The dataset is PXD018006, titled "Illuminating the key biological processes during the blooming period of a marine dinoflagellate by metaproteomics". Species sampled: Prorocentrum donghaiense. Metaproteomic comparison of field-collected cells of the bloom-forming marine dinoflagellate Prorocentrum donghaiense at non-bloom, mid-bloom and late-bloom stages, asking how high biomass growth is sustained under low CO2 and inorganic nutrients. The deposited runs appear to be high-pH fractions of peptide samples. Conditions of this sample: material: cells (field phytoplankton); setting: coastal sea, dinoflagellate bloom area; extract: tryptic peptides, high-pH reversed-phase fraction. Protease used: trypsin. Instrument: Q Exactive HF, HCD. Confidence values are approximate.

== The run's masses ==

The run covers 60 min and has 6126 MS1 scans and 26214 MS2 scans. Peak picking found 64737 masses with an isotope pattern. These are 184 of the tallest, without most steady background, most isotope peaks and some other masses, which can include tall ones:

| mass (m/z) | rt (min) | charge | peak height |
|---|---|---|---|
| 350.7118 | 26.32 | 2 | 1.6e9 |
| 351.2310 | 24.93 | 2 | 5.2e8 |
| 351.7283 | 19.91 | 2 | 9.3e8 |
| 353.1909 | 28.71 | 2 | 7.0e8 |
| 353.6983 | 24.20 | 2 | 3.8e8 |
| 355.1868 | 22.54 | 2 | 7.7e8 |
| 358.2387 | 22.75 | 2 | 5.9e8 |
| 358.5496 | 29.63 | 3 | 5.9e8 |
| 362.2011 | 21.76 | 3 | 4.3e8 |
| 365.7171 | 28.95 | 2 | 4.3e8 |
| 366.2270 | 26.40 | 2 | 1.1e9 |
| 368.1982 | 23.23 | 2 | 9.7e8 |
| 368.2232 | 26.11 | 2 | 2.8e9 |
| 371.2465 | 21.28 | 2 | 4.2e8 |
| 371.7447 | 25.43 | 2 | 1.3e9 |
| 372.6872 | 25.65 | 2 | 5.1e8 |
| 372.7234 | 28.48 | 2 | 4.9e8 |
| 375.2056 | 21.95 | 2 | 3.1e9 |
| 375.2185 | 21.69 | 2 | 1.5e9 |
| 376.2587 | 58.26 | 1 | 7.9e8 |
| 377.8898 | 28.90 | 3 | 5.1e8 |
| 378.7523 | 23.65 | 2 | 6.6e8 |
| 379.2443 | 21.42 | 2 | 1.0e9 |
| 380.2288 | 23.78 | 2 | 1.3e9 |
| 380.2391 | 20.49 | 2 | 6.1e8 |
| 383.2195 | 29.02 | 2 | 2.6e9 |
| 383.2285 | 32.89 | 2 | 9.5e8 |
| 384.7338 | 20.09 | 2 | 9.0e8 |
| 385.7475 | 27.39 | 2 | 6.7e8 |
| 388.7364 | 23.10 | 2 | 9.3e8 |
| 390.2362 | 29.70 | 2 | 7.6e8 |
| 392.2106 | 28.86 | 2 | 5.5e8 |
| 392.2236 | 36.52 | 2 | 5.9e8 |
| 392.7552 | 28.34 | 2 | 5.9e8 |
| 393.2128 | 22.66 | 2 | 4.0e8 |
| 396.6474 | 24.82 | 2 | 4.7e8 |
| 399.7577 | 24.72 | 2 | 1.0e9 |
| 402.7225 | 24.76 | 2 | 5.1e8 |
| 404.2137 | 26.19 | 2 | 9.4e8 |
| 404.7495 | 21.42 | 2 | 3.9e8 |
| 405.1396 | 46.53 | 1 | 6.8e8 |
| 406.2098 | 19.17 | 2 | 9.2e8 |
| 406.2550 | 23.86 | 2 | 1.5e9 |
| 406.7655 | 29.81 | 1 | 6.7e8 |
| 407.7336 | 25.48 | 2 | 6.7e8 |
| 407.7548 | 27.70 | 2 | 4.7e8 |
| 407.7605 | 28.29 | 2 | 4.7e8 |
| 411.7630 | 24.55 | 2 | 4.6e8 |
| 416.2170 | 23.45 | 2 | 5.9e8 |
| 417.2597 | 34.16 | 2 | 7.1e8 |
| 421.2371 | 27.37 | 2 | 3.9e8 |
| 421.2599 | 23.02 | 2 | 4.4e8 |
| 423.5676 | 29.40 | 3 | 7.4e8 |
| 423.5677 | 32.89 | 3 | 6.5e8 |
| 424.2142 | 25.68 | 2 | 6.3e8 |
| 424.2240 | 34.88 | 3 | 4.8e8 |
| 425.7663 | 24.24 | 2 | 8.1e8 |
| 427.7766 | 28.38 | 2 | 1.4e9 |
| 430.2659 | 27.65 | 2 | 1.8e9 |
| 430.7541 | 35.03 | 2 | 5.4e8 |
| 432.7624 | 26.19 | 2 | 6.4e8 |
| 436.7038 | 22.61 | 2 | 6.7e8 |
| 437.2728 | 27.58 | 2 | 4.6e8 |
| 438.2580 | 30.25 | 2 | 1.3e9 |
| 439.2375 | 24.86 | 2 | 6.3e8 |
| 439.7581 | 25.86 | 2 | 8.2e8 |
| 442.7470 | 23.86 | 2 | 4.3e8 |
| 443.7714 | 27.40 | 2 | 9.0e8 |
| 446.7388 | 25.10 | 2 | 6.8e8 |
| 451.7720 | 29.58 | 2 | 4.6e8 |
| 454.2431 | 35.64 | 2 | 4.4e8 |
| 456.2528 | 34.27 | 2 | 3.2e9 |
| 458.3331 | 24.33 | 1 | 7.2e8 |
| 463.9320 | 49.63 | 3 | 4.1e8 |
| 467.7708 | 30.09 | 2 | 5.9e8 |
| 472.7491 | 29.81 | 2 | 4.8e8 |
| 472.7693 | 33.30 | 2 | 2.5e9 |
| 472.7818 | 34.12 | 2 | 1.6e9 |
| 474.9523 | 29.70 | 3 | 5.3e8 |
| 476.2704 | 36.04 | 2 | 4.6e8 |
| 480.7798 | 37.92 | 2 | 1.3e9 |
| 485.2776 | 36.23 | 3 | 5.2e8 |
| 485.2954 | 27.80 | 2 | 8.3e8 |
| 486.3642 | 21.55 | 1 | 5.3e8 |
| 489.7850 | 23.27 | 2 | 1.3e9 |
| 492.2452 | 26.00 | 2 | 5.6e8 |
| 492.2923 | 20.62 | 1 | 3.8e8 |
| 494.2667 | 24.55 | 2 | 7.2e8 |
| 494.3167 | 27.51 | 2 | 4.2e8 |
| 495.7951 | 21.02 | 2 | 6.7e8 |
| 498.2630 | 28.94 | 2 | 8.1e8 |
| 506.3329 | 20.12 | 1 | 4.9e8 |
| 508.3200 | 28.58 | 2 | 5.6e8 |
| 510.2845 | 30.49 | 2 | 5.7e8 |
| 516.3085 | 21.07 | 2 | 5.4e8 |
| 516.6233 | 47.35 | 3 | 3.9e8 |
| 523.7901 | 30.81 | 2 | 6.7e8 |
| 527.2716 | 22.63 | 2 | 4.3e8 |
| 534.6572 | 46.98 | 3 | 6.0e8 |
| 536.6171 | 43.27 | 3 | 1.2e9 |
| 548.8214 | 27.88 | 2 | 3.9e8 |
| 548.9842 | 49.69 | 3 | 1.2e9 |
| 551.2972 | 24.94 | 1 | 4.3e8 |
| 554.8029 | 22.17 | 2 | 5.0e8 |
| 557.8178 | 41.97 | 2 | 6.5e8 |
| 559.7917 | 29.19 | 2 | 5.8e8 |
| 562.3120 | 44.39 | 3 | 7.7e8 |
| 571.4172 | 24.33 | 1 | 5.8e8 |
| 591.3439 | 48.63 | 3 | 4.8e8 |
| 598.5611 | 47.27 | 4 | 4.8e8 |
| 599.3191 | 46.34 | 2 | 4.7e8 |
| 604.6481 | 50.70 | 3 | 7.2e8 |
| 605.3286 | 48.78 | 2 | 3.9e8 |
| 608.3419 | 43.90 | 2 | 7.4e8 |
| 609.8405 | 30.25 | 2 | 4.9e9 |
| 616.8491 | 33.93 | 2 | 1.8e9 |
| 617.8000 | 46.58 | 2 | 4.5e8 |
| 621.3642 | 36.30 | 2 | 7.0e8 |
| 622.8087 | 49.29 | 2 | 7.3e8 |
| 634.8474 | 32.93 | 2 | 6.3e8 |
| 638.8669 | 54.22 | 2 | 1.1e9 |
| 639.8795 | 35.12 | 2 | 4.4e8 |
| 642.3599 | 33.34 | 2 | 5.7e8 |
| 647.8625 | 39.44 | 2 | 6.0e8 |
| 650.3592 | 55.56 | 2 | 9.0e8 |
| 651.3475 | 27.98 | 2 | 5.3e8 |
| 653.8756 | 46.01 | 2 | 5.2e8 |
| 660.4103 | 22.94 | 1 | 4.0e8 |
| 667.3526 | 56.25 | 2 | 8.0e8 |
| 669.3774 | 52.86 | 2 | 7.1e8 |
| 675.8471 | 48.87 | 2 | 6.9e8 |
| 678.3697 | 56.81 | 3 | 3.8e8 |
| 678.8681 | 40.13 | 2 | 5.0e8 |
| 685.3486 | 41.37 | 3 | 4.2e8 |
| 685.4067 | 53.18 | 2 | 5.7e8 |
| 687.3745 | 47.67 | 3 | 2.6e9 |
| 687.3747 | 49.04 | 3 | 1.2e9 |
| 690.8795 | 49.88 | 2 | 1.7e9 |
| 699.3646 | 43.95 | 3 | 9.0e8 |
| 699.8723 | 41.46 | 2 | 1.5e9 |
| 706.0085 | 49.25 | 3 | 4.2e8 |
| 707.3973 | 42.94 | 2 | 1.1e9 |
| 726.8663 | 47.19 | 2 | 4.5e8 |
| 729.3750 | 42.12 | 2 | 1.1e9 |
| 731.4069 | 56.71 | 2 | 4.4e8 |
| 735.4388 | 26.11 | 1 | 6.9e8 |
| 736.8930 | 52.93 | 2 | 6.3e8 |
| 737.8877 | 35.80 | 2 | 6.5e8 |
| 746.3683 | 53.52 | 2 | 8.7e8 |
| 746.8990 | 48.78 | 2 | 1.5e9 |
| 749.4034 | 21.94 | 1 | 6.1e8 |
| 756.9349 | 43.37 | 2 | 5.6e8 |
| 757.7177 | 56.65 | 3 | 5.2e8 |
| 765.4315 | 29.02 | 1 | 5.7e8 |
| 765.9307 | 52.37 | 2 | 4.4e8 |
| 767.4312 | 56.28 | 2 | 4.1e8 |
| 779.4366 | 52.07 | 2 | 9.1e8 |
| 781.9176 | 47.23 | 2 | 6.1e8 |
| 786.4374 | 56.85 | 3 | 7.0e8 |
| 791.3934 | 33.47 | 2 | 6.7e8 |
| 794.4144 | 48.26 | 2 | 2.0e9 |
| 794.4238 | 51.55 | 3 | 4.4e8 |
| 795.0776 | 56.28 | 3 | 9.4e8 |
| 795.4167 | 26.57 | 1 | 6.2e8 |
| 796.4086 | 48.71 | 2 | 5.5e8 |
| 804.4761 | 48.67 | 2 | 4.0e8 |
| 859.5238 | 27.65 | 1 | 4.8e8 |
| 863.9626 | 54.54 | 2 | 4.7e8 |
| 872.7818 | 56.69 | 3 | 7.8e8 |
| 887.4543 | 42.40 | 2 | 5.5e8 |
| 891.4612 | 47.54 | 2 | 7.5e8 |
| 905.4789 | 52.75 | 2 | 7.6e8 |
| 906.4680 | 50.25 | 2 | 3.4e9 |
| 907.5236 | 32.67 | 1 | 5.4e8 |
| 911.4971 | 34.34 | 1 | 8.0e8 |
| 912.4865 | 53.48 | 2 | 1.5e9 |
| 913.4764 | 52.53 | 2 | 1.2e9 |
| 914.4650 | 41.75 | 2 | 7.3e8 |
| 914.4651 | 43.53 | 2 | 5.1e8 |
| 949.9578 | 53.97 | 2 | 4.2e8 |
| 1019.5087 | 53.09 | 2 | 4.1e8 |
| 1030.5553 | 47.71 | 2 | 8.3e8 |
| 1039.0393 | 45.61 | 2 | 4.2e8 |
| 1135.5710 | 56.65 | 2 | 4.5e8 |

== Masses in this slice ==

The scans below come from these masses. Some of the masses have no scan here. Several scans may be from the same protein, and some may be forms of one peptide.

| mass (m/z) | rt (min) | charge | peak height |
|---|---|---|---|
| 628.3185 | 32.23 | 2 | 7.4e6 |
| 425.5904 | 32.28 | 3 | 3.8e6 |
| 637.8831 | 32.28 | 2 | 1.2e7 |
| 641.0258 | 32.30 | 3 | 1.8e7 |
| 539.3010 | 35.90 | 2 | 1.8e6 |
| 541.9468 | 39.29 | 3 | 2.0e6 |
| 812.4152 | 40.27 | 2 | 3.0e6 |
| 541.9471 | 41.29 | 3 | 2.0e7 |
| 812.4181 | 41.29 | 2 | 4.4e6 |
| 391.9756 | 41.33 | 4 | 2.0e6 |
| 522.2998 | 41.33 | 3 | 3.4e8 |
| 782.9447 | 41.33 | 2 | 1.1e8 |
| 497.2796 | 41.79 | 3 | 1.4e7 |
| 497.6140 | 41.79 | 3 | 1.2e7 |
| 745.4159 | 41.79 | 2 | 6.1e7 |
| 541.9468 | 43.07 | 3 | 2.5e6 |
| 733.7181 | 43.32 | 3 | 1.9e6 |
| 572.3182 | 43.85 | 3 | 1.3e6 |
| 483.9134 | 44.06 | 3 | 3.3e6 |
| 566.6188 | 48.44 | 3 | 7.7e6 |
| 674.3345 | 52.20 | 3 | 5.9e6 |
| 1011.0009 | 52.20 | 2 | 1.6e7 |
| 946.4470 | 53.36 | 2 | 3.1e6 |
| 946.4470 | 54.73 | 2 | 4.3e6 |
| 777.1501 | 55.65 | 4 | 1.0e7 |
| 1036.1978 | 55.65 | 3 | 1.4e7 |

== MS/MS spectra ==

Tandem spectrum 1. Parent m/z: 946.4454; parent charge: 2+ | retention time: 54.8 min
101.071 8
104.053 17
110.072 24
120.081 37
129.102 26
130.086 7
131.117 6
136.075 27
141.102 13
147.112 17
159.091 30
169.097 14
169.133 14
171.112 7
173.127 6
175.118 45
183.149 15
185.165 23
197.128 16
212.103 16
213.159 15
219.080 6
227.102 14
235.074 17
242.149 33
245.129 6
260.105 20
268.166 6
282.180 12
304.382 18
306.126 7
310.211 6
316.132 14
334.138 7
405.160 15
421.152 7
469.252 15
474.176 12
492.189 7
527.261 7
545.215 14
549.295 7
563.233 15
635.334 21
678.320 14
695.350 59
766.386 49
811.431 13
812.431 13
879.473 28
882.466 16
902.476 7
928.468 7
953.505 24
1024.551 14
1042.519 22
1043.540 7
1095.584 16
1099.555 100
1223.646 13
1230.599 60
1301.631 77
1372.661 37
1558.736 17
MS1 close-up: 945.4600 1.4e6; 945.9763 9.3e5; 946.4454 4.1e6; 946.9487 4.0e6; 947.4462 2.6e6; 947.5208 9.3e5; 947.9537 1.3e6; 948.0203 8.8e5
Peak annotations: 104.053 is immonium M, 120.081 is immonium F, 136.075 is immonium Y, 141.102 is int AP-CO, 159.091 is immonium W, 169.097 is int AP, 171.112 is b2, 175.118 is y1, 227.102 is int PE, 235.074 is int AM(diox), 260.105 is int AMG, 282.180 is int IAP, 316.132 is b3-H2O, 334.138 is b3, 421.152 is int AM(diox)W, 469.252 is y3, 492.189 is int AM(diox)WA, 678.320 is y5-NH3, 695.350 is y5, 766.386 is y6, 879.473 is y7, 1042.519 is y8, 1099.555 is y9, 1230.599 is y10, 1301.631 is y11, 1372.661 is y12, 1558.736 is y13
Suggested sequence: VAM(diox)WAAMGYIAPEFFR [90%]
From: Uncharacterized protein (PCOR1329_LOCUS44804, A0ABN9U406, Prorocentrum cordatum)

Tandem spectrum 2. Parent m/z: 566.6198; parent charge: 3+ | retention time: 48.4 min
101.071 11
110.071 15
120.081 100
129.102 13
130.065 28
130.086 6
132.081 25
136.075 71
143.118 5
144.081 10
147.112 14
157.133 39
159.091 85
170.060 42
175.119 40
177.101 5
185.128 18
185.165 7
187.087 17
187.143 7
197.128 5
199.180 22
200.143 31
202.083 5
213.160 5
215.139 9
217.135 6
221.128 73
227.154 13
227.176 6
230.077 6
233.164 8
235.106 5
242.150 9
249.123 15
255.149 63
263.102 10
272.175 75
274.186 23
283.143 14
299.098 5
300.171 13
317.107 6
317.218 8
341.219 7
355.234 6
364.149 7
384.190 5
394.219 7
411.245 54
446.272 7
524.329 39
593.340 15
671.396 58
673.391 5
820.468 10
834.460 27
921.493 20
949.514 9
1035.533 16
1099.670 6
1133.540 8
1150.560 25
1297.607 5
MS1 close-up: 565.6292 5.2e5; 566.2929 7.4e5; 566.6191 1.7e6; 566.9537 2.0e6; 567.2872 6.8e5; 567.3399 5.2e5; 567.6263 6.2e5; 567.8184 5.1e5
Peak annotations: 110.071 is immonium H, 120.081 is immonium F, 136.075 is immonium Y, 159.091 is immonium W, 175.119 is y1, 187.143 is int LT-CO, 197.128 is int LT-H2O, 202.083 is int NS, 215.139 is int LT, 221.128 is int TF-CO, 230.077 is int DN, 235.106 is int FD-CO, 249.123 is int TF, 263.102 is int FD, 272.175 is a2, 274.186 is y2, 299.098 is int DNS-H2O, 300.171 is b2, 317.107 is int DNS, 364.149 is int TFD, 394.219 is y3-NH3, 411.245 is y3, 524.329 is y4, 671.396 is y5, 834.460 is y6, 921.493 is y7, 1035.533 is y8, 1133.540 is y9-NH3, 1150.560 is y9
Suggested sequence: WLTFDNSYFIHVR [99%]
From: Plant heme peroxidase family profile domain-containing protein (PCOR1329_LOCUS55772, A0ABN9VD02, Prorocentrum cordatum)

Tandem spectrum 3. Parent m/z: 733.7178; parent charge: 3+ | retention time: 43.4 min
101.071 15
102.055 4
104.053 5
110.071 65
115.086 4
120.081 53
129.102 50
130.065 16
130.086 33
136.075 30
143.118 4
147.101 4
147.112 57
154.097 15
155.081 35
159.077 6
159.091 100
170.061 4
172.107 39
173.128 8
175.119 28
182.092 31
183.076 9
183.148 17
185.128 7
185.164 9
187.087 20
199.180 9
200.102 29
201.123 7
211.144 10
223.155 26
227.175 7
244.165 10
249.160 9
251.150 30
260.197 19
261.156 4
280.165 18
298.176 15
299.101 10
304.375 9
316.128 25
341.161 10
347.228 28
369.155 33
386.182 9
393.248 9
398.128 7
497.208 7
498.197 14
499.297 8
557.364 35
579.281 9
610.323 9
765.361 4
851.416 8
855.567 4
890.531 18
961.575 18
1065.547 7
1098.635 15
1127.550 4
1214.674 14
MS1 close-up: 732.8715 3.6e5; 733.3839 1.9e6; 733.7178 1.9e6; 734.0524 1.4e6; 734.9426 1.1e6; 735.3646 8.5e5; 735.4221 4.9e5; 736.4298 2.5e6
Peak annotations: 101.071 is a1, 102.055 is immonium E, 110.071 is immonium H, 129.102 is y1-H2O, 130.086 is y1-NH3, 136.075 is immonium Y, 147.112 is y1, 159.091 is immonium W, 172.107 is a2, 173.128 is int IS-CO, 182.092 is b2-H2O, 183.076 is b2-NH3, 183.148 is int LP-CO, 185.128 is int IA, 200.102 is b2, 201.123 is int IS, 211.144 is int LP, 260.197 is y2, 280.165 is int PIS-H2O, 298.176 is int PIS, 316.128 is int WE, 347.228 is y3, 369.155 is b3-NH3, 386.182 is b3, 497.208 is b4-H2O, 498.197 is b4-NH3, 557.364 is y5, 890.531 is y8, 961.575 is y9, 1098.635 is y10
Suggested sequence: QAWEYIATHHAGYLPISIK selected as M+1 [99%]
From: Nicotinamide phosphoribosyltransferase (PCOR1329_LOCUS65968, A0ABN9WFH9, Prorocentrum cordatum)

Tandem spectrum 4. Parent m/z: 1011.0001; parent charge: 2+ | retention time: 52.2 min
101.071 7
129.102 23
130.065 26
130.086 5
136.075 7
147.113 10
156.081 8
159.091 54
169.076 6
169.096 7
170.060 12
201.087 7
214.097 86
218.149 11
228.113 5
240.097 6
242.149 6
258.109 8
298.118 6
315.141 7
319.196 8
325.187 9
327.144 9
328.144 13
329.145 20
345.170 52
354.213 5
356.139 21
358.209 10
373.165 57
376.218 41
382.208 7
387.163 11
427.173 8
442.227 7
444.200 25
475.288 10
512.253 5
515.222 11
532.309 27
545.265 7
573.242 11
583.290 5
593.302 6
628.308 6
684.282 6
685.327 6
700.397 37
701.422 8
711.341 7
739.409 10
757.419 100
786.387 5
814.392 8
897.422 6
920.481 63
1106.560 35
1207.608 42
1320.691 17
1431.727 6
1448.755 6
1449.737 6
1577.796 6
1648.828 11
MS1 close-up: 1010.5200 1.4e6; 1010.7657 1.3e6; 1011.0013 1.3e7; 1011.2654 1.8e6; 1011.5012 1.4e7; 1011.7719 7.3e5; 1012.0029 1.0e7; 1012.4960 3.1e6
Peak annotations: 101.071 is immonium Q, 129.102 is y1-H2O, 130.086 is y1-NH3, 136.075 is immonium Y, 147.113 is y1, 159.091 is immonium W, 169.096 is int PA, 201.087 is int AE, 218.149 is y2, 240.097 is int EQ-H2O, 242.149 is int QL, 258.109 is int EQ, 319.196 is y3, 325.187 is int PAGV, 329.145 is int AEQ, 345.170 is a2, 358.209 is y4-H2O, 373.165 is b2, 376.218 is y4, 382.208 is int PAGVG, 387.163 is int WAE, 442.227 is int AEQL, 444.200 is b3, 475.288 is y5, 515.222 is int WAEQ, 532.309 is y6, 545.265 is y11-NH3^2, 573.242 is b4, 684.282 is b5-NH3, 700.397 is y8, 739.409 is y9-H2O, 757.419 is y9, 786.387 is a6, 814.392 is b6, 897.422 is b7-H2O, 920.481 is y10, 1106.560 is y11, 1207.608 is y12, 1320.691 is y13, 1431.727 is y14-NH3, 1448.755 is y14, 1577.796 is y15, 1648.828 is y16
Suggested sequence: WWAEQLTWYGPAGVGTAK [99%]
From: SnoaL-like domain-containing protein (PCOR1329_LOCUS35347, A0ABN9T469, Prorocentrum cordatum)

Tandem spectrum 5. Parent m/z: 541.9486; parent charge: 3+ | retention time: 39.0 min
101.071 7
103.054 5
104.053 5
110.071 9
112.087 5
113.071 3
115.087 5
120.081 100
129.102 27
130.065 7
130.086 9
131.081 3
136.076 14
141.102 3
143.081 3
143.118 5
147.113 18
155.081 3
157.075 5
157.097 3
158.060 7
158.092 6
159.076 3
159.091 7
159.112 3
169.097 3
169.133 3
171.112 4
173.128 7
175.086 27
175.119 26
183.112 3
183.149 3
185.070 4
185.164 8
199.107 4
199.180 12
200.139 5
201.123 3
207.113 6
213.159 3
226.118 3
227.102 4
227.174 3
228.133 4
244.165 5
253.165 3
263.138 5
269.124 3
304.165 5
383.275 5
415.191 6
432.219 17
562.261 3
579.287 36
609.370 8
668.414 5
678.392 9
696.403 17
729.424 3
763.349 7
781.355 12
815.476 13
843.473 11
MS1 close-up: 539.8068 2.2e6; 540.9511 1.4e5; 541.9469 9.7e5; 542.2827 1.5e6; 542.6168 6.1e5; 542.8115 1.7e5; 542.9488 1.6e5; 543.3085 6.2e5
Peak annotations: 101.071 is immonium Q, 112.087 is immonium R-NH3, 120.081 is immonium F, 136.076 is immonium Y, 158.092 is y1-NH3, 159.091 is immonium W, 175.119 is y1, 199.107 is int PE-CO, 199.180 is a2, 227.102 is int PE, 227.174 is b2, 383.275 is b3, 415.191 is y3-NH3, 432.219 is y3, 562.261 is y4-NH3, 579.287 is y4, 609.370 is b5, 678.392 is b6-H2O, 696.403 is b6
Suggested sequence: ILRPESYWFQER [99%]
From: Photosystem I reaction center subunit IV (PCOR1329_LOCUS70503, A0ABN9WTU9, Prorocentrum cordatum)

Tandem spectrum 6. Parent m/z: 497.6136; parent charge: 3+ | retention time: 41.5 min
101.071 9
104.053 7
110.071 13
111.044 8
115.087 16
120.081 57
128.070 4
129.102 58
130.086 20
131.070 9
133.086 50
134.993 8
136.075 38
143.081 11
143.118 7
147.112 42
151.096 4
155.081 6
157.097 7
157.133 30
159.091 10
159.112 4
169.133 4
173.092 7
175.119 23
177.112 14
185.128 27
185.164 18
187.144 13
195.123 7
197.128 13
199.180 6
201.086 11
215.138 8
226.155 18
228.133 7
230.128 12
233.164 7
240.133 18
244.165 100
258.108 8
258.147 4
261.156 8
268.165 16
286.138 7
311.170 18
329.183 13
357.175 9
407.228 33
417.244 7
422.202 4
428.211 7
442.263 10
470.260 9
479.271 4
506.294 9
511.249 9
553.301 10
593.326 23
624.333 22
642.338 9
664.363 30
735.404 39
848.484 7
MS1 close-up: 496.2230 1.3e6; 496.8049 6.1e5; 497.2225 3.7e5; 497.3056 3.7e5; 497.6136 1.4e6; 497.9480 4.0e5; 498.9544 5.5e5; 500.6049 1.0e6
Peak annotations: 115.087 is int AA-CO, 129.102 is y1-H2O, 130.086 is y1-NH3, 136.075 is immonium Y, 143.081 is int AA, 147.112 is y1, 155.081 is int AT-H2O, 157.097 is int GV, 157.133 is a2, 173.092 is int AT, 185.128 is b2, 187.144 is int TL-CO, 197.128 is int TL-H2O, 201.086 is int AE, 215.138 is int TL, 226.155 is y2-H2O, 228.133 is int GVA, 244.165 is y2, 258.108 is int AEG, 286.138 is int EGV, 329.183 is int GVAT, 357.175 is int AEGV, 407.228 is y3, 442.263 is a5, 470.260 is b5, 506.294 is y4, 593.326 is y5, 624.333 is b7-H2O, 642.338 is b7, 664.363 is y6, 735.404 is y7, 848.484 is y8
Suggested sequence: IAEGVATLAASVYPK selected as M+1 [99%]
From: pyruvate, water dikinase (PCOR1329_LOCUS41123, A0ABN9TR41, Prorocentrum cordatum)

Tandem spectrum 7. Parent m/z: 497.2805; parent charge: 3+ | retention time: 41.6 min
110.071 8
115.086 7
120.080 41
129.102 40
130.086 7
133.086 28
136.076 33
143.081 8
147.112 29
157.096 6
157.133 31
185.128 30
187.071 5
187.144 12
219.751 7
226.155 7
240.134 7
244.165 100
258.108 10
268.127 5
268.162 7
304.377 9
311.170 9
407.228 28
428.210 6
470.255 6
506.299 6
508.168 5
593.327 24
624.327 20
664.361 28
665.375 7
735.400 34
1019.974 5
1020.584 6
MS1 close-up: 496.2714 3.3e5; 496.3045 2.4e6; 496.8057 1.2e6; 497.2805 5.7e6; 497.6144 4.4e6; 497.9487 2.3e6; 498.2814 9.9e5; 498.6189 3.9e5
Peak annotations: 115.086 is int AA-CO, 129.102 is y1-H2O, 130.086 is y1-NH3, 136.076 is immonium Y, 143.081 is int AA, 147.112 is y1, 157.096 is int GV, 157.133 is a2, 185.128 is b2, 187.071 is int EG, 226.155 is y2-H2O, 244.165 is y2, 258.108 is int AEG, 407.228 is y3, 470.255 is b5, 506.299 is y4, 593.327 is y5, 624.327 is b7-H2O, 664.361 is y6, 735.400 is y7
Suggested sequence: IAEGVATLAASVYPK [99%]
From: pyruvate, water dikinase (PCOR1329_LOCUS41123, A0ABN9TR41, Prorocentrum cordatum)

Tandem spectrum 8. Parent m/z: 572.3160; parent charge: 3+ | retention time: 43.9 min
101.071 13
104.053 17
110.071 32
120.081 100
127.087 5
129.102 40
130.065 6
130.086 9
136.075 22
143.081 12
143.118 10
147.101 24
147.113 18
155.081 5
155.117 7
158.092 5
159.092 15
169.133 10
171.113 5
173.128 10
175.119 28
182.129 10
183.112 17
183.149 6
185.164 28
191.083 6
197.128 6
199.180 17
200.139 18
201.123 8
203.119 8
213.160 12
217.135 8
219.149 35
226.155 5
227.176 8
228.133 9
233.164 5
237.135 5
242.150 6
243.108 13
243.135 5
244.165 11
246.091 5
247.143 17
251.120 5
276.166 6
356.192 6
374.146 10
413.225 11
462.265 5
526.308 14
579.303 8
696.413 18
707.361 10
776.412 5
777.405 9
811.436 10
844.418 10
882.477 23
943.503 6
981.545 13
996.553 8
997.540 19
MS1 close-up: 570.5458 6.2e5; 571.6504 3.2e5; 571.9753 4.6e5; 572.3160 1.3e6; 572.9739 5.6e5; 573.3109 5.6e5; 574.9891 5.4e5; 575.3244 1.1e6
Peak annotations: no assignments
Suggested sequence: no reliable match

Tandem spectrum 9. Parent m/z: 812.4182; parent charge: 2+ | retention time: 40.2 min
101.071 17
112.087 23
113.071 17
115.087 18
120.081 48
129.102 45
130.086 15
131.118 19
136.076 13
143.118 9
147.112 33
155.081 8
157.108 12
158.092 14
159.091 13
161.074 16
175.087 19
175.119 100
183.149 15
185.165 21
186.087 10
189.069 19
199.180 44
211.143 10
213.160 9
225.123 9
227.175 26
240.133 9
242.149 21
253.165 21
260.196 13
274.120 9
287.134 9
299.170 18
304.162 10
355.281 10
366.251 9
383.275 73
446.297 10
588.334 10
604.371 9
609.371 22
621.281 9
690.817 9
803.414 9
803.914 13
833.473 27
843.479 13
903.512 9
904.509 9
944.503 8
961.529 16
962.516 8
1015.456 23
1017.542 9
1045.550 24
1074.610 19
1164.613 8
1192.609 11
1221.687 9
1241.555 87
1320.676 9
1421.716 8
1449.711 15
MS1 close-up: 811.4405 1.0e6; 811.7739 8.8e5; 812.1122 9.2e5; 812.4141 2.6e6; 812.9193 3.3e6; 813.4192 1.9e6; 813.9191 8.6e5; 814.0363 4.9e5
The same neutral mass as scan 5, at another charge. The peaks in common include scan 5's b2, b3, b5 and y1.
Peak annotations: 101.071 is immonium Q, 112.087 is immonium R-NH3, 120.081 is immonium F, 136.076 is immonium Y, 157.108 is y1-H2O, 158.092 is y1-NH3, 159.091 is immonium W, 175.119 is y1, 199.180 is a2, 227.175 is b2, 287.134 is y2-NH3, 304.162 is y2, 355.281 is a3, 366.251 is b3-NH3, 383.275 is b3, 609.371 is b5, 621.281 is y9^2, 690.817 is y10-NH3^2, 803.414 is prec-H2O^2, 803.914 is prec-H2O^2 13C, 1015.456 is y7, 1045.550 is b8, 1164.613 is a9, 1192.609 is b9, 1241.555 is y9, 1320.676 is b10, 1421.716 is a11, 1449.711 is b11
Suggested sequence: ILRPESYWFQER [99%]
From: Photosystem I reaction center subunit IV (PCOR1329_LOCUS70503, A0ABN9WTU9, Prorocentrum cordatum)

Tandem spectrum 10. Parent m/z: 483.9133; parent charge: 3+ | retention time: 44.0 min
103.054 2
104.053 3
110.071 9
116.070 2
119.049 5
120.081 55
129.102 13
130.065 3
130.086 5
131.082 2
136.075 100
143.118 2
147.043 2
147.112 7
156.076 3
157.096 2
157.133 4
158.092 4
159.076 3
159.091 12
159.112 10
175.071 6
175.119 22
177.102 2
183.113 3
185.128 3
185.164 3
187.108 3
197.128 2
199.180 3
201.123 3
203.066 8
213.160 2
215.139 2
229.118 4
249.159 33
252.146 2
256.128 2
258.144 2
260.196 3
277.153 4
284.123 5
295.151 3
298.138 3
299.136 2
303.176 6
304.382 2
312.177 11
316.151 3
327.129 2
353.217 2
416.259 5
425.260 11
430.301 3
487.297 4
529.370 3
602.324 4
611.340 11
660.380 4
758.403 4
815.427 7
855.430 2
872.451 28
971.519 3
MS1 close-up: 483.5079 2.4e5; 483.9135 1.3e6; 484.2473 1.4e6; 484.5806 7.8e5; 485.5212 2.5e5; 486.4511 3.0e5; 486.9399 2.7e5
Peak annotations: 110.071 is immonium H, 120.081 is immonium F, 129.102 is int VG-CO, 136.075 is immonium Y, 157.096 is int VG, 158.092 is y1-NH3, 159.091 is immonium W, 159.112 is int SV-CO, 175.071 is int DS-CO, 175.119 is y1, 187.108 is int SV, 201.123 is int LD-CO, 203.066 is int DS, 229.118 is int LD, 249.159 is a2, 277.153 is b2, 295.151 is y2-NH3, 298.138 is int LDS-H2O, 312.177 is y2, 316.151 is int LDS, 425.260 is y3, 611.340 is y4, 758.403 is y5, 815.427 is y6, 855.430 is y7-NH3, 872.451 is y7, 971.519 is y8
Suggested sequence: YLDSVGGFWLHR [99%]
From: Protein xylosyltransferase (PCOR1329_LOCUS22802, A0ABN9RQN7, Prorocentrum cordatum)

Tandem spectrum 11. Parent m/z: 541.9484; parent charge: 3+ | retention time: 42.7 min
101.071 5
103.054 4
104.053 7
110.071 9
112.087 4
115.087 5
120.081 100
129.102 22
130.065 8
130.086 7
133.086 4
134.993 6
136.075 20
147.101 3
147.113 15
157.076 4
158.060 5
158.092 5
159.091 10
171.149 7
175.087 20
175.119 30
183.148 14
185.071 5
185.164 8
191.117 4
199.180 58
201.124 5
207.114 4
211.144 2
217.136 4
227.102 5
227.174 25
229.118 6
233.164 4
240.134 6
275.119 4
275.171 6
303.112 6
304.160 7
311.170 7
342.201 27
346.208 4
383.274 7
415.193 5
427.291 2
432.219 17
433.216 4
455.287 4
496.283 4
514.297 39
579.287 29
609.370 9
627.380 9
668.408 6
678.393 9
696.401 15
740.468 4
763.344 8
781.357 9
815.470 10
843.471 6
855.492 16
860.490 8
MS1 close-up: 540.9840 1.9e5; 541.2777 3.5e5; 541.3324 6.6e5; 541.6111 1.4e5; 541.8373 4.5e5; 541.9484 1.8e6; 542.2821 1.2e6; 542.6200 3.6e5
The same precursor as scan 5, but 4 min later. The peaks in common include that scan's b2, b3, b5, b6, y1, y3 and y4.
Peak annotations: 101.071 is immonium Q, 112.087 is immonium R-NH3, 120.081 is immonium F, 136.075 is immonium Y, 158.092 is y1-NH3, 159.091 is immonium W, 175.119 is y1, 199.180 is a2, 227.102 is int PE, 227.174 is b2, 304.160 is y2, 383.274 is b3, 415.193 is y3-NH3, 432.219 is y3, 496.283 is int LRPE, 579.287 is y4, 609.370 is b5, 668.408 is a6, 678.393 is b6-H2O, 696.401 is b6
Suggested sequence: ILRPESYWFQER [99%]
From: Photosystem I reaction center subunit IV (PCOR1329_LOCUS70503, A0ABN9WTU9, Prorocentrum cordatum)

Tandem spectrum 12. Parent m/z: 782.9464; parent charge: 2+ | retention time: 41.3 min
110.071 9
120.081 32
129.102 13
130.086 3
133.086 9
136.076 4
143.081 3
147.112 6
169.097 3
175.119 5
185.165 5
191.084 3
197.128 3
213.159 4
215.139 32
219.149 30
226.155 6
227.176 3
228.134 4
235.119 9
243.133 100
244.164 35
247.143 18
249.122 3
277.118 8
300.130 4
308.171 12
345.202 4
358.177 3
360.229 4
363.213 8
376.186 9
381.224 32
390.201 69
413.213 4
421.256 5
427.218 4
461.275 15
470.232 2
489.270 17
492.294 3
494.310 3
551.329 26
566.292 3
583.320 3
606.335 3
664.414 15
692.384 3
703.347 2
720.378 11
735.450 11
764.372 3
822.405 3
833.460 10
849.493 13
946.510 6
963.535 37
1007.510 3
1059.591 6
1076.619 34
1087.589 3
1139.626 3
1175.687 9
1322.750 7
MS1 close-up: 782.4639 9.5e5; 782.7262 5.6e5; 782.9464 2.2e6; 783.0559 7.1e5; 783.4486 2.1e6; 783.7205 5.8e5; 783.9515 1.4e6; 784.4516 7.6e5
Peak annotations: 110.071 is immonium H, 120.081 is immonium F, 129.102 is y1-H2O, 130.086 is y1-NH3, 147.112 is y1, 185.165 is int VI-CO, 213.159 is int VI, 215.139 is a2, 219.149 is int FV-CO, 226.155 is y2-H2O, 228.134 is int IN, 235.119 is int HP, 243.133 is b2, 244.164 is y2, 247.143 is int FV, 249.122 is int EF-CO, 277.118 is int EF, 300.130 is int NNA, 308.171 is int GIH, 358.177 is int EFV-H2O, 360.229 is int FVI, 363.213 is y3-H2O, 376.186 is int EFV, 381.224 is y3, 390.201 is b3, 413.213 is int INNA, 421.256 is int IGIH, 461.275 is a4, 489.270 is b4, 494.310 is y4, 551.329 is y5, 664.414 is y6, 735.450 is y7, 849.493 is y8, 946.510 is y9-NH3, 963.535 is y9, 1059.591 is y10-NH3, 1076.619 is y10, 1175.687 is y11, 1322.750 is y12
Suggested sequence: LEFVINNAIGIHPK [99%]
From: pyruvate, water dikinase (PCOR1329_LOCUS41123, A0ABN9TR41, Prorocentrum cordatum)

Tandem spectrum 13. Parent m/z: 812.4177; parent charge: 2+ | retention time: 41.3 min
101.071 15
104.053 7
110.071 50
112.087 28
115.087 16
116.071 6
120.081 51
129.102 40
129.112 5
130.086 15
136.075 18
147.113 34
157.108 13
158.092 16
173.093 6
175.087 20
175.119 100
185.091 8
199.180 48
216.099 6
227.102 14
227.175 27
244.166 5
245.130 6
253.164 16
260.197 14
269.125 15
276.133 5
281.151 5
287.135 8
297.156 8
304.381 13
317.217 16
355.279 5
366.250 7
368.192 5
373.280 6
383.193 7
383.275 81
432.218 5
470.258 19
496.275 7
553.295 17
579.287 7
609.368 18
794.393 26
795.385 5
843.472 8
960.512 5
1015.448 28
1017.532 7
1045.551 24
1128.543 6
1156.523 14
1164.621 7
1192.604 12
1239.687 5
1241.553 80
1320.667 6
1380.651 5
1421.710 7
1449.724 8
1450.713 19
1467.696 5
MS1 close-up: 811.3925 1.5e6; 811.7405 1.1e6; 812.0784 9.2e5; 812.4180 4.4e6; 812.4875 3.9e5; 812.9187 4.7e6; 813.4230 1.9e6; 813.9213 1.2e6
Same precursor as scan 9. The peaks in common include that scan's b5, b8, b9, b10, b11, y1, y7 and y9.
Peak annotations: 101.071 is immonium Q, 112.087 is immonium R-NH3, 120.081 is immonium F, 129.112 is immonium R, 136.075 is immonium Y, 157.108 is y1-H2O, 158.092 is y1-NH3, 175.119 is y1, 199.180 is a2, 227.102 is int PE, 227.175 is b2, 276.133 is int FQ, 287.135 is y2-NH3, 355.279 is a3, 366.250 is b3-NH3, 383.275 is b3, 432.218 is y3, 579.287 is y4, 609.368 is b5, 1015.448 is y7, 1045.551 is b8, 1164.621 is a9, 1192.604 is b9, 1241.553 is y9, 1320.667 is b10, 1421.710 is a11, 1449.724 is b11
Suggested sequence: ILRPESYWFQER [99%]
From: Photosystem I reaction center subunit IV (PCOR1329_LOCUS70503, A0ABN9WTU9, Prorocentrum cordatum)

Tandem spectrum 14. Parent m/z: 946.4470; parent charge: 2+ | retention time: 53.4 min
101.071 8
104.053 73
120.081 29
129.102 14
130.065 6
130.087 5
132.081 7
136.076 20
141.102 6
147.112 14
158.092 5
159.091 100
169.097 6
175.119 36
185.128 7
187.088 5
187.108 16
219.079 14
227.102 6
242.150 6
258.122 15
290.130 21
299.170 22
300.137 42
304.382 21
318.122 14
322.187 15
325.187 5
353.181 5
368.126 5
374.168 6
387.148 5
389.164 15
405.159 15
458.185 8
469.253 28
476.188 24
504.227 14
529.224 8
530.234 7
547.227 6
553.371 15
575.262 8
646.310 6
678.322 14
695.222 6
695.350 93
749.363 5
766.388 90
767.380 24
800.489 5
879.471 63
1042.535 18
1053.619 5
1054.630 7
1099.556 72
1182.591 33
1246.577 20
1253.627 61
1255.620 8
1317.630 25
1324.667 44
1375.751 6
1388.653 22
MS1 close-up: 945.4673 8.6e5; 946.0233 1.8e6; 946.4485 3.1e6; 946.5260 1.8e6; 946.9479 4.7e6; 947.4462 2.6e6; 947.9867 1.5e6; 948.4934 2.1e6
The same precursor as scan 1. A modification may sit on another residue here, which would move the fragments between the two sites. Recurring here: that scan's y1, y3, y5, y6, y7, y8 and y9.
Peak annotations: 104.053 is immonium M, 120.081 is immonium F, 136.076 is immonium Y, 141.102 is int AP-CO, 158.092 is y1-NH3, 159.091 is immonium W, 169.097 is int AP, 175.119 is y1, 185.128 is int IA, 219.079 is int AM(ox), 227.102 is int PE, 258.122 is int WA, 300.137 is b3-H2O, 322.187 is y2, 368.126 is int M(ox)GY, 374.168 is int PEF, 405.159 is int AM(ox)W, 469.253 is y3, 504.227 is b4, 575.262 is b5, 678.322 is y5-NH3, 695.350 is y5, 749.363 is y6-NH3, 766.388 is y6, 879.471 is y7, 1042.535 is y8, 1099.556 is y9, 1182.591 is y10-CH4SO, 1253.627 is y11-CH4SO, 1317.630 is y11, 1324.667 is y12-CH4SO, 1388.653 is y12
Suggested sequence: VAM(ox)WAAM(ox)GYIAPEFFR [99%]
From: Uncharacterized protein (PCOR1329_LOCUS44804, A0ABN9U406, Prorocentrum cordatum)

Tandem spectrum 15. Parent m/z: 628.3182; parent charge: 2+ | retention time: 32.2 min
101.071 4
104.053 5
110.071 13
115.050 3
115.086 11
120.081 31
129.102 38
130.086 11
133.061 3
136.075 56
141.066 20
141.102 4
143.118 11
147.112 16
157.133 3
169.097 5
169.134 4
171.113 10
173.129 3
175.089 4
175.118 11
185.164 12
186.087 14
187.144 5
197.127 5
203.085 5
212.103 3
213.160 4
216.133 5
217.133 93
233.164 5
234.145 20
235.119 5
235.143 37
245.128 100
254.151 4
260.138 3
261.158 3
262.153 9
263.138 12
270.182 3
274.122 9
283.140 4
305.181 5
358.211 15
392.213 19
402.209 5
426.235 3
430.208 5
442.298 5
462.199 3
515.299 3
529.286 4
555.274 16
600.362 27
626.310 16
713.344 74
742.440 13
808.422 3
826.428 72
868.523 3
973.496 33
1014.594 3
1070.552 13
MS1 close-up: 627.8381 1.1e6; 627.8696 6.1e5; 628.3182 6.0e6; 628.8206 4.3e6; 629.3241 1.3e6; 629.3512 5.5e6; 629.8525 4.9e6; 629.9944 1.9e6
Peak annotations: 115.050 is b2, 120.081 is immonium F, 129.102 is y1-H2O, 130.086 is y1-NH3, 136.075 is immonium Y, 141.102 is int AP-CO, 147.112 is y1, 169.097 is int AP, 186.087 is b3, 216.133 is y2-H2O, 217.133 is int PF-CO, 233.164 is int FI-CO, 234.145 is y2, 245.128 is int PF, 261.158 is int FI, 283.140 is b4, 305.181 is y3, 358.211 is int PFI, 392.213 is y4, 430.208 is b5, 555.274 is y5, 626.310 is y6, 713.344 is y7, 808.422 is y8-H2O, 826.428 is y8, 973.496 is y9, 1070.552 is y10
Suggested sequence: GGAPFISAYSASK [99%]
From: Ketoreductase domain-containing protein (PCOR1329_LOCUS58396, A0ABN9VJS7, Prorocentrum cordatum)

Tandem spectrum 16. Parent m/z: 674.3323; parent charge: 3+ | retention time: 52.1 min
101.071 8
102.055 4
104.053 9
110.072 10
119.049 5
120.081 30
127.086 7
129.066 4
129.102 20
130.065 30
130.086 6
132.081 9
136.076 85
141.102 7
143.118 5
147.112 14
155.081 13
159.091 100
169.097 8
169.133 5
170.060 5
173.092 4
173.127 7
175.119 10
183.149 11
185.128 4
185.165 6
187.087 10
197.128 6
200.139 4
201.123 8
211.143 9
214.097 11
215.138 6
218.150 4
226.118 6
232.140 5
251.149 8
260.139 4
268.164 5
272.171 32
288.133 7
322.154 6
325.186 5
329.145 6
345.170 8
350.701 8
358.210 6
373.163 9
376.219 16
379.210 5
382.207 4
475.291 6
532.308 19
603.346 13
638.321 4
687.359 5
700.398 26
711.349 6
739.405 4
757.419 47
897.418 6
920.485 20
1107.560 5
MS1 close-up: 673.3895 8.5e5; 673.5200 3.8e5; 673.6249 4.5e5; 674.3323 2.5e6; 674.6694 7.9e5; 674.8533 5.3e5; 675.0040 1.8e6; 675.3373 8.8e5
Same neutral mass as scan 4, at another charge and at about the same time. Recurring here: that scan's y1, y2, y4, y5, y6, y8, y9 and y10.
Peak annotations: 101.071 is immonium Q, 102.055 is immonium E, 127.086 is int GP-CO, 129.066 is int AG, 129.102 is y1-H2O, 130.086 is y1-NH3, 136.076 is immonium Y, 141.102 is int PA-CO, 147.112 is y1, 155.081 is int GP, 159.091 is immonium W, 169.097 is int PA, 173.092 is int TA, 197.128 is int LT-H2O, 200.139 is y2-H2O, 201.123 is y2-NH3, 215.138 is int LT, 218.150 is y2, 226.118 is int GPA, 260.139 is int TW-CO, 288.133 is int TW, 325.186 is int PAGV, 329.145 is int AEQ, 345.170 is a2, 350.701 is y8^2, 358.210 is y4-H2O, 373.163 is b2, 376.219 is y4, 379.210 is y9^2, 382.207 is int PAGVG, 475.291 is y5, 532.308 is y6, 603.346 is y7, 700.398 is y8, 739.405 is y9-H2O, 757.419 is y9, 897.418 is b7-H2O, 920.485 is y10
Suggested sequence: WWAEQLTWYGPAGVGTAK [99%]
From: SnoaL-like domain-containing protein (PCOR1329_LOCUS35347, A0ABN9T469, Prorocentrum cordatum)

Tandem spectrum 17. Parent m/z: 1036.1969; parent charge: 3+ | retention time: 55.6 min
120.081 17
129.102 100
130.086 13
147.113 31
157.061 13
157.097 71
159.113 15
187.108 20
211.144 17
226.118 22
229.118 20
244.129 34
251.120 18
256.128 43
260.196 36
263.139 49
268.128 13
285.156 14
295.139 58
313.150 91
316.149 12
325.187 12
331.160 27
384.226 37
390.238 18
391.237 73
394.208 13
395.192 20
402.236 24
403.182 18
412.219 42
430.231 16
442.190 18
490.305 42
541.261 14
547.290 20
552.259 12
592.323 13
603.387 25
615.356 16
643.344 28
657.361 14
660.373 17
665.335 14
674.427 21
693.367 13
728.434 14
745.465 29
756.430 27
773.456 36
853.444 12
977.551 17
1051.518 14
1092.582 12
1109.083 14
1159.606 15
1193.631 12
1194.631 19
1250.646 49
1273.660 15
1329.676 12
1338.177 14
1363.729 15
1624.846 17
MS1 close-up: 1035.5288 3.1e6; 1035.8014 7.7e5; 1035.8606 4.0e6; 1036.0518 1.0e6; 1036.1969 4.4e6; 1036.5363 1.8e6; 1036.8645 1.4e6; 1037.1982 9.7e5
Peak annotations: 120.081 is immonium F, 129.102 is a2, 130.086 is y1-NH3, 147.113 is y1, 157.097 is b2, 159.113 is int VS-CO, 187.108 is int VS, 226.118 is b3-H2O, 229.118 is int VE, 244.129 is b3, 260.196 is y2, 313.150 is b4-H2O, 316.149 is int SVE, 331.160 is b4, 391.237 is y3, 402.236 is a5, 403.182 is int SSVE, 412.219 is b5-H2O, 430.231 is b5, 490.305 is y4, 541.261 is b6-H2O, 603.387 is y5, 674.427 is y6, 728.434 is y7-NH3, 745.465 is y7, 977.551 is y9, 1092.582 is y10, 1193.631 is y11, 1194.631 is y24^2, 1250.646 is y12, 1273.660 is y26^2, 1329.676 is y27-NH3^2, 1338.177 is y27^2, 1363.729 is y13, 1624.846 is y15
Suggested sequence: GVSSVESAATGGGAHLVNFLGTDTMAALVMLK selected as M+2 [99%]
From: Nicotinamide phosphoribosyltransferase (PCOR1329_LOCUS65968, A0ABN9WFH9, Prorocentrum cordatum)

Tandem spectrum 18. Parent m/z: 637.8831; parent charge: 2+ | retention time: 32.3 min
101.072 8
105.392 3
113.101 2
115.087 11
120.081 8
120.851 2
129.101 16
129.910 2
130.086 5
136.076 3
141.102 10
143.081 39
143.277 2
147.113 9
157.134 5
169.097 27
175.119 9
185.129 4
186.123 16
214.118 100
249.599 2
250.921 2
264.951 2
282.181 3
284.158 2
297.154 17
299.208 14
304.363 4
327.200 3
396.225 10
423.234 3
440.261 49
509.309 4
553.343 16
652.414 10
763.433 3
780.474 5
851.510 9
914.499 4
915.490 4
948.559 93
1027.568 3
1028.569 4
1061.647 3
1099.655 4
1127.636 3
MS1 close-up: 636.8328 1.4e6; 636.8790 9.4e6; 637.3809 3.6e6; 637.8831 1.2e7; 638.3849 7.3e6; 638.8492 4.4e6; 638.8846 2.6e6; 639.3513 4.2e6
Peak annotations: 101.072 is immonium Q, 115.087 is a2, 141.102 is int PA-CO, 143.081 is b2, 157.134 is int AL-CO, 169.097 is int PA, 175.119 is y1, 185.129 is int AL, 186.123 is a3, 214.118 is b3, 282.181 is int ALP, 297.154 is int PAQ, 299.208 is a4, 327.200 is b4, 396.225 is int PAQV, 423.234 is y4-NH3, 440.261 is y4, 509.309 is int PAQVL, 553.343 is y5, 652.414 is y6, 780.474 is y7, 851.510 is y8, 948.559 is y9, 1061.647 is y10
Suggested sequence: AAALPAQVLPPAR [99%]
From: Glutamine amidotransferase domain-containing protein (PCOR1329_LOCUS38341, A0ABN9TGB8, Prorocentrum cordatum)

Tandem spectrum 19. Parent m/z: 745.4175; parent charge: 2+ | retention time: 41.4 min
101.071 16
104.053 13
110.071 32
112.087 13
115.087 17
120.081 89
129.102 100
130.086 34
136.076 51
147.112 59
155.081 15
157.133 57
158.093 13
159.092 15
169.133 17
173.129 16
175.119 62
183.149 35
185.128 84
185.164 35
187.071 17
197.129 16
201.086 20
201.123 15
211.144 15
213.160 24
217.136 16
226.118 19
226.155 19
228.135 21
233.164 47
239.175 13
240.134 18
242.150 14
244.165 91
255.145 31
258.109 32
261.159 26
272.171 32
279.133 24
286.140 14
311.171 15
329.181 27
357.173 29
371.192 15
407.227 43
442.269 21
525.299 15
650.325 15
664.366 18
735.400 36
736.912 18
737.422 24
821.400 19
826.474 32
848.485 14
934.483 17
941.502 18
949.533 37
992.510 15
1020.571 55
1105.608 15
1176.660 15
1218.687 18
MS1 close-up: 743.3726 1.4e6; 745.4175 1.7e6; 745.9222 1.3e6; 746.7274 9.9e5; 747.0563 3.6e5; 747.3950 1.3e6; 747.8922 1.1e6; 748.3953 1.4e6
Same neutral mass as scan 7, in a different charge state and at about the same time. Recurring here: that scan's b2, y1, y2, y3, y6 and y7.
Peak annotations: 129.102 is y1-H2O, 130.086 is y1-NH3, 136.076 is immonium Y, 147.112 is y1, 157.133 is a2, 185.128 is b2, 226.155 is y2-H2O, 228.135 is int GVA, 244.165 is y2, 258.109 is int AEG, 286.140 is int EGV, 329.181 is int GVAT, 371.192 is b4, 407.227 is y3, 664.366 is y6, 735.400 is y7, 737.422 is b8-H2O, 848.485 is y8, 949.533 is y9, 1020.571 is y10, 1176.660 is y12
Suggested sequence: IAEGVATLAASVYPK [99%]
From: pyruvate, water dikinase (PCOR1329_LOCUS41123, A0ABN9TR41, Prorocentrum cordatum)

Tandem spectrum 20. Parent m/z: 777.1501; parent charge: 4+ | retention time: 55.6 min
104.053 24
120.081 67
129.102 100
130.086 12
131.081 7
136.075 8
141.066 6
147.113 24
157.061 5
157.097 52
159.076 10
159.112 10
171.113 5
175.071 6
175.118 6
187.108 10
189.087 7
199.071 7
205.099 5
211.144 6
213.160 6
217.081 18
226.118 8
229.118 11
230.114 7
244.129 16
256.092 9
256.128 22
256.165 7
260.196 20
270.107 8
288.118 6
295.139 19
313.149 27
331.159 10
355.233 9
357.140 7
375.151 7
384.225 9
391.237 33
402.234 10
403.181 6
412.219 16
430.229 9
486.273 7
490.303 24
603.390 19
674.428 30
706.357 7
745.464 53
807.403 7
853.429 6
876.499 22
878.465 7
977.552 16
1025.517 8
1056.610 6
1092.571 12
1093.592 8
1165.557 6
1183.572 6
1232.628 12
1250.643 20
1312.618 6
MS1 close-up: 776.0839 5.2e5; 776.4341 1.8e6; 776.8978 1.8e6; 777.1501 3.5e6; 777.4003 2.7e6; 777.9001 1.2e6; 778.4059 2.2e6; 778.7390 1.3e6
Peak annotations: 104.053 is immonium M, 120.081 is immonium F, 129.102 is a2, 130.086 is y1-NH3, 131.081 is int SA-CO, 141.066 is int SA-H2O, 147.113 is y1, 157.061 is int SS-H2O, 157.097 is b2, 159.076 is int SA, 159.112 is int VS-CO, 171.113 is int LG, 175.071 is int SS, 187.108 is int VS, 189.087 is int ES-CO, 199.071 is int ES-H2O, 213.160 is int LV, 217.081 is int ES, 226.118 is b3-H2O, 229.118 is int VE, 230.114 is int SAA, 244.129 is b3, 256.165 is int AAL, 260.196 is y2, 270.107 is int ESA-H2O, 288.118 is int ESA, 313.149 is b4-H2O, 331.159 is b4, 355.233 is int AALV, 375.151 is int GTDT, 391.237 is y3, 402.234 is a5, 403.181 is int SSVE, 412.219 is b5-H2O, 430.229 is b5, 490.303 is y4, 603.390 is y5, 674.428 is y6, 745.464 is y7, 876.499 is y8, 977.552 is y9, 1092.571 is y10, 1232.628 is y12-H2O, 1250.643 is y12
Suggested sequence: GVSSVESAATGGGAHLVNFLGTDTMAALVMLK selected as M+1 [85%]; else other [15%]
From: Nicotinamide phosphoribosyltransferase (PCOR1329_LOCUS65968, A0ABN9WFH9, Prorocentrum cordatum)

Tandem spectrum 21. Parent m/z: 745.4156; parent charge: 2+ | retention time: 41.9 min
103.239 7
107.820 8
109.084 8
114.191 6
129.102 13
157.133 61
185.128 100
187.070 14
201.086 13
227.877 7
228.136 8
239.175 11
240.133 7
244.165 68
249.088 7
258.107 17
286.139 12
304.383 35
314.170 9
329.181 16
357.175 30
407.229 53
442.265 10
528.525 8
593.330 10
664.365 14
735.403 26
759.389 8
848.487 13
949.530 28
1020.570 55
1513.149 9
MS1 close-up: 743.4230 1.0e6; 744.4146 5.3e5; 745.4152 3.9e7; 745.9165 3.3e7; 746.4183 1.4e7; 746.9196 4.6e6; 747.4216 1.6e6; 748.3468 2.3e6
The same neutral mass as scan 7, in a different charge state and at about the same time. The peaks in common include scan 7's b2, y2, y3, y5, y6 and y7.
Peak annotations: 129.102 is y1-H2O, 157.133 is a2, 185.128 is b2, 187.070 is int EG, 201.086 is int AE, 228.136 is int GVA, 244.165 is y2, 258.107 is int AEG, 286.139 is int EGV, 314.170 is b3, 329.181 is int GVAT, 357.175 is int AEGV, 407.229 is y3, 593.330 is y5, 664.365 is y6, 735.403 is y7, 848.487 is y8, 949.530 is y9, 1020.570 is y10
Suggested sequence: IAEGVATLAASVYPK [99%]
From: pyruvate, water dikinase (PCOR1329_LOCUS41123, A0ABN9TR41, Prorocentrum cordatum)

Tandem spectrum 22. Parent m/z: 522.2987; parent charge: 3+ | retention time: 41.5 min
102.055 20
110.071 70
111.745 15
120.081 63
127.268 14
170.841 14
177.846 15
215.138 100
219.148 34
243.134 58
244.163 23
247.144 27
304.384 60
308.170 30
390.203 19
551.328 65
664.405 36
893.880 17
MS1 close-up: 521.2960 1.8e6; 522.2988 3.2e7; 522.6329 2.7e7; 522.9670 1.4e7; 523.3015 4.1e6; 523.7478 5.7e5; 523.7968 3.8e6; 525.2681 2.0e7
The same neutral mass as scan 12, at another charge and at about the same time. Recurring here: that scan's b2, b3, y2, y5 and y6.
Peak annotations: 102.055 is immonium E, 110.071 is immonium H, 120.081 is immonium F, 215.138 is a2, 219.148 is int FV-CO, 243.134 is b2, 244.163 is y2, 247.144 is int FV, 308.170 is int GIH, 390.203 is b3, 551.328 is y5, 664.405 is y6
Suggested sequence: LEFVINNAIGIHPK [90%]
From: pyruvate, water dikinase (PCOR1329_LOCUS41123, A0ABN9TR41, Prorocentrum cordatum)

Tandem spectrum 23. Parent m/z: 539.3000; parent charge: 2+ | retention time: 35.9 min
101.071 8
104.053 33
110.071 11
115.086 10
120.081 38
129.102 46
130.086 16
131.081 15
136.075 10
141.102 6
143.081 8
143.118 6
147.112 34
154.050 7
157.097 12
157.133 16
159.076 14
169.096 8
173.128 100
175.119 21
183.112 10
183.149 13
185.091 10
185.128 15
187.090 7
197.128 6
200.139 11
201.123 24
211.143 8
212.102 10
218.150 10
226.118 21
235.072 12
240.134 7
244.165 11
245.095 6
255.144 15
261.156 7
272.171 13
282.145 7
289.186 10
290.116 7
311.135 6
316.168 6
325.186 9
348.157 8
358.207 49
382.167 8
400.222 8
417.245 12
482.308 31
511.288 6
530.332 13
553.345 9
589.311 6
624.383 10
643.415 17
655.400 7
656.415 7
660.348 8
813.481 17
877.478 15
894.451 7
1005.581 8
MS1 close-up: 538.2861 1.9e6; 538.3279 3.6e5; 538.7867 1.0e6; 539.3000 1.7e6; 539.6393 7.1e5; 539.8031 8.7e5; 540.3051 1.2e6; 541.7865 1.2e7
Peak annotations: 101.071 is immonium Q, 104.053 is immonium M, 129.102 is y1-H2O, 130.086 is y1-NH3, 147.112 is y1, 173.128 is a2, 183.112 is b2-H2O, 200.139 is y2-H2O, 201.123 is b2, 218.150 is y2, 289.186 is y3, 348.157 is int LSM(ox), 400.222 is y4-NH3, 417.245 is y4, 530.332 is y5, 643.415 is y6, 813.481 is y8-CH4SO, 877.478 is y8
Suggested sequence: SLSM(ox)LIQAAK [95%]
From: pyruvate, water dikinase (PCOR1329_LOCUS41123, A0ABN9TR41, Prorocentrum cordatum)

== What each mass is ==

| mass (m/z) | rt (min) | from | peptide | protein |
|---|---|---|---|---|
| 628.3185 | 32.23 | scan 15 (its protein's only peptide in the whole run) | GGAPFISAYSASK | Ketoreductase domain-containing protein (A0ABN9VJS7) (rests on one peptide) |
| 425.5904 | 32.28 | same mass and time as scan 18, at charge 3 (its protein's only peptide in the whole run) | AAALPAQVLPPAR | Glutamine amidotransferase domain-containing protein (A0ABN9TGB8) (rests on one peptide) |
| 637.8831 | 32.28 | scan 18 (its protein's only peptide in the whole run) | AAALPAQVLPPAR | Glutamine amidotransferase domain-containing protein (A0ABN9TGB8) (rests on one peptide) |
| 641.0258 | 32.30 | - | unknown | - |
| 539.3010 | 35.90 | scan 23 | SLSM(ox)LIQAAK | pyruvate, water dikinase (A0ABN9TR41) |
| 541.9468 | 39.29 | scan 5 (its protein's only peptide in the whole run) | ILRPESYWFQER | Photosystem I reaction center subunit IV (A0ABN9WTU9) (rests on one peptide) |
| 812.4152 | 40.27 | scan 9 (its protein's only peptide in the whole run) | ILRPESYWFQER | Photosystem I reaction center subunit IV (A0ABN9WTU9) (rests on one peptide) |
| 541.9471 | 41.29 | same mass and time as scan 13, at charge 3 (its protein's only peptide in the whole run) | ILRPESYWFQER | Photosystem I reaction center subunit IV (A0ABN9WTU9) (rests on one peptide) |
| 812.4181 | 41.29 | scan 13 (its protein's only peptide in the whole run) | ILRPESYWFQER | Photosystem I reaction center subunit IV (A0ABN9WTU9) (rests on one peptide) |
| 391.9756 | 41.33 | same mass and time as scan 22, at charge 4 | LEFVINNAIGIHPK | pyruvate, water dikinase (A0ABN9TR41) |
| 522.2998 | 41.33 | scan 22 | LEFVINNAIGIHPK | pyruvate, water dikinase (A0ABN9TR41) |
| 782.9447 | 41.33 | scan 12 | LEFVINNAIGIHPK | pyruvate, water dikinase (A0ABN9TR41) |
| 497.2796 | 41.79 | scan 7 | IAEGVATLAASVYPK | pyruvate, water dikinase (A0ABN9TR41) |
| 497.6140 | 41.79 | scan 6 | IAEGVATLAASVYPK selected as M+1 | pyruvate, water dikinase (A0ABN9TR41) |
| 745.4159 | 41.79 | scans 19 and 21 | IAEGVATLAASVYPK | pyruvate, water dikinase (A0ABN9TR41) |
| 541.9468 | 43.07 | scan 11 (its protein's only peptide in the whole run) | ILRPESYWFQER | Photosystem I reaction center subunit IV (A0ABN9WTU9) (rests on one peptide) |
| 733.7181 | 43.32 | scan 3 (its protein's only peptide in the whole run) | QAWEYIATHHAGYLPISIK selected as M+1 | Nicotinamide phosphoribosyltransferase (A0ABN9WFH9) (rests on one peptide) |
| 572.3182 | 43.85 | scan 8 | unknown | - |
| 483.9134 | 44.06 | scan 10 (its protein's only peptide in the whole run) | YLDSVGGFWLHR | Protein xylosyltransferase (A0ABN9RQN7) (rests on one peptide) |
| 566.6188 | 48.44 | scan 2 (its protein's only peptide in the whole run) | WLTFDNSYFIHVR | Plant heme peroxidase family profile domain-containing protein (A0ABN9VD02) (rests on one peptide) |
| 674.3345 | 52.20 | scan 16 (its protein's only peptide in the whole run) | WWAEQLTWYGPAGVGTAK | SnoaL-like domain-containing protein (A0ABN9T469) (rests on one peptide) |
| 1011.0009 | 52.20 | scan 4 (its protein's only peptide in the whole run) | WWAEQLTWYGPAGVGTAK | SnoaL-like domain-containing protein (A0ABN9T469) (rests on one peptide) |
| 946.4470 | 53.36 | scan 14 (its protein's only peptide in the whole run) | VAM(ox)WAAM(ox)GYIAPEFFR | Uncharacterized protein (A0ABN9U406) (rests on one peptide) |
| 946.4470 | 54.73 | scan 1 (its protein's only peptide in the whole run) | VAM(diox)WAAMGYIAPEFFR | Uncharacterized protein (A0ABN9U406) (rests on one peptide) |
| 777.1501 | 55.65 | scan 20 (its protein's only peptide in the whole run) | GVSSVESAATGGGAHLVNFLGTDTMAALVMLK selected as M+1 | Nicotinamide phosphoribosyltransferase (A0ABN9WFH9) (rests on one peptide) |
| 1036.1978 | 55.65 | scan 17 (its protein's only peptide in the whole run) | GVSSVESAATGGGAHLVNFLGTDTMAALVMLK selected as M+2 | Nicotinamide phosphoribosyltransferase (A0ABN9WFH9) (rests on one peptide) |

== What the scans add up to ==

- Scans 3, 17 and 20: 2 peptides of Nicotinamide phosphoribosyltransferase (PCOR1329_LOCUS65968, A0ABN9WFH9, Prorocentrum cordatum). These scans cover residues 166-184 and 754-785 of its 1033 residues.
- Scans 6, 7, 12, 19, 21, 22 and 23: 3 peptides of pyruvate, water dikinase (PCOR1329_LOCUS41123, A0ABN9TR41, Prorocentrum cordatum). These scans cover residues 645-658, 692-706 and 866-875 of its 926 residues.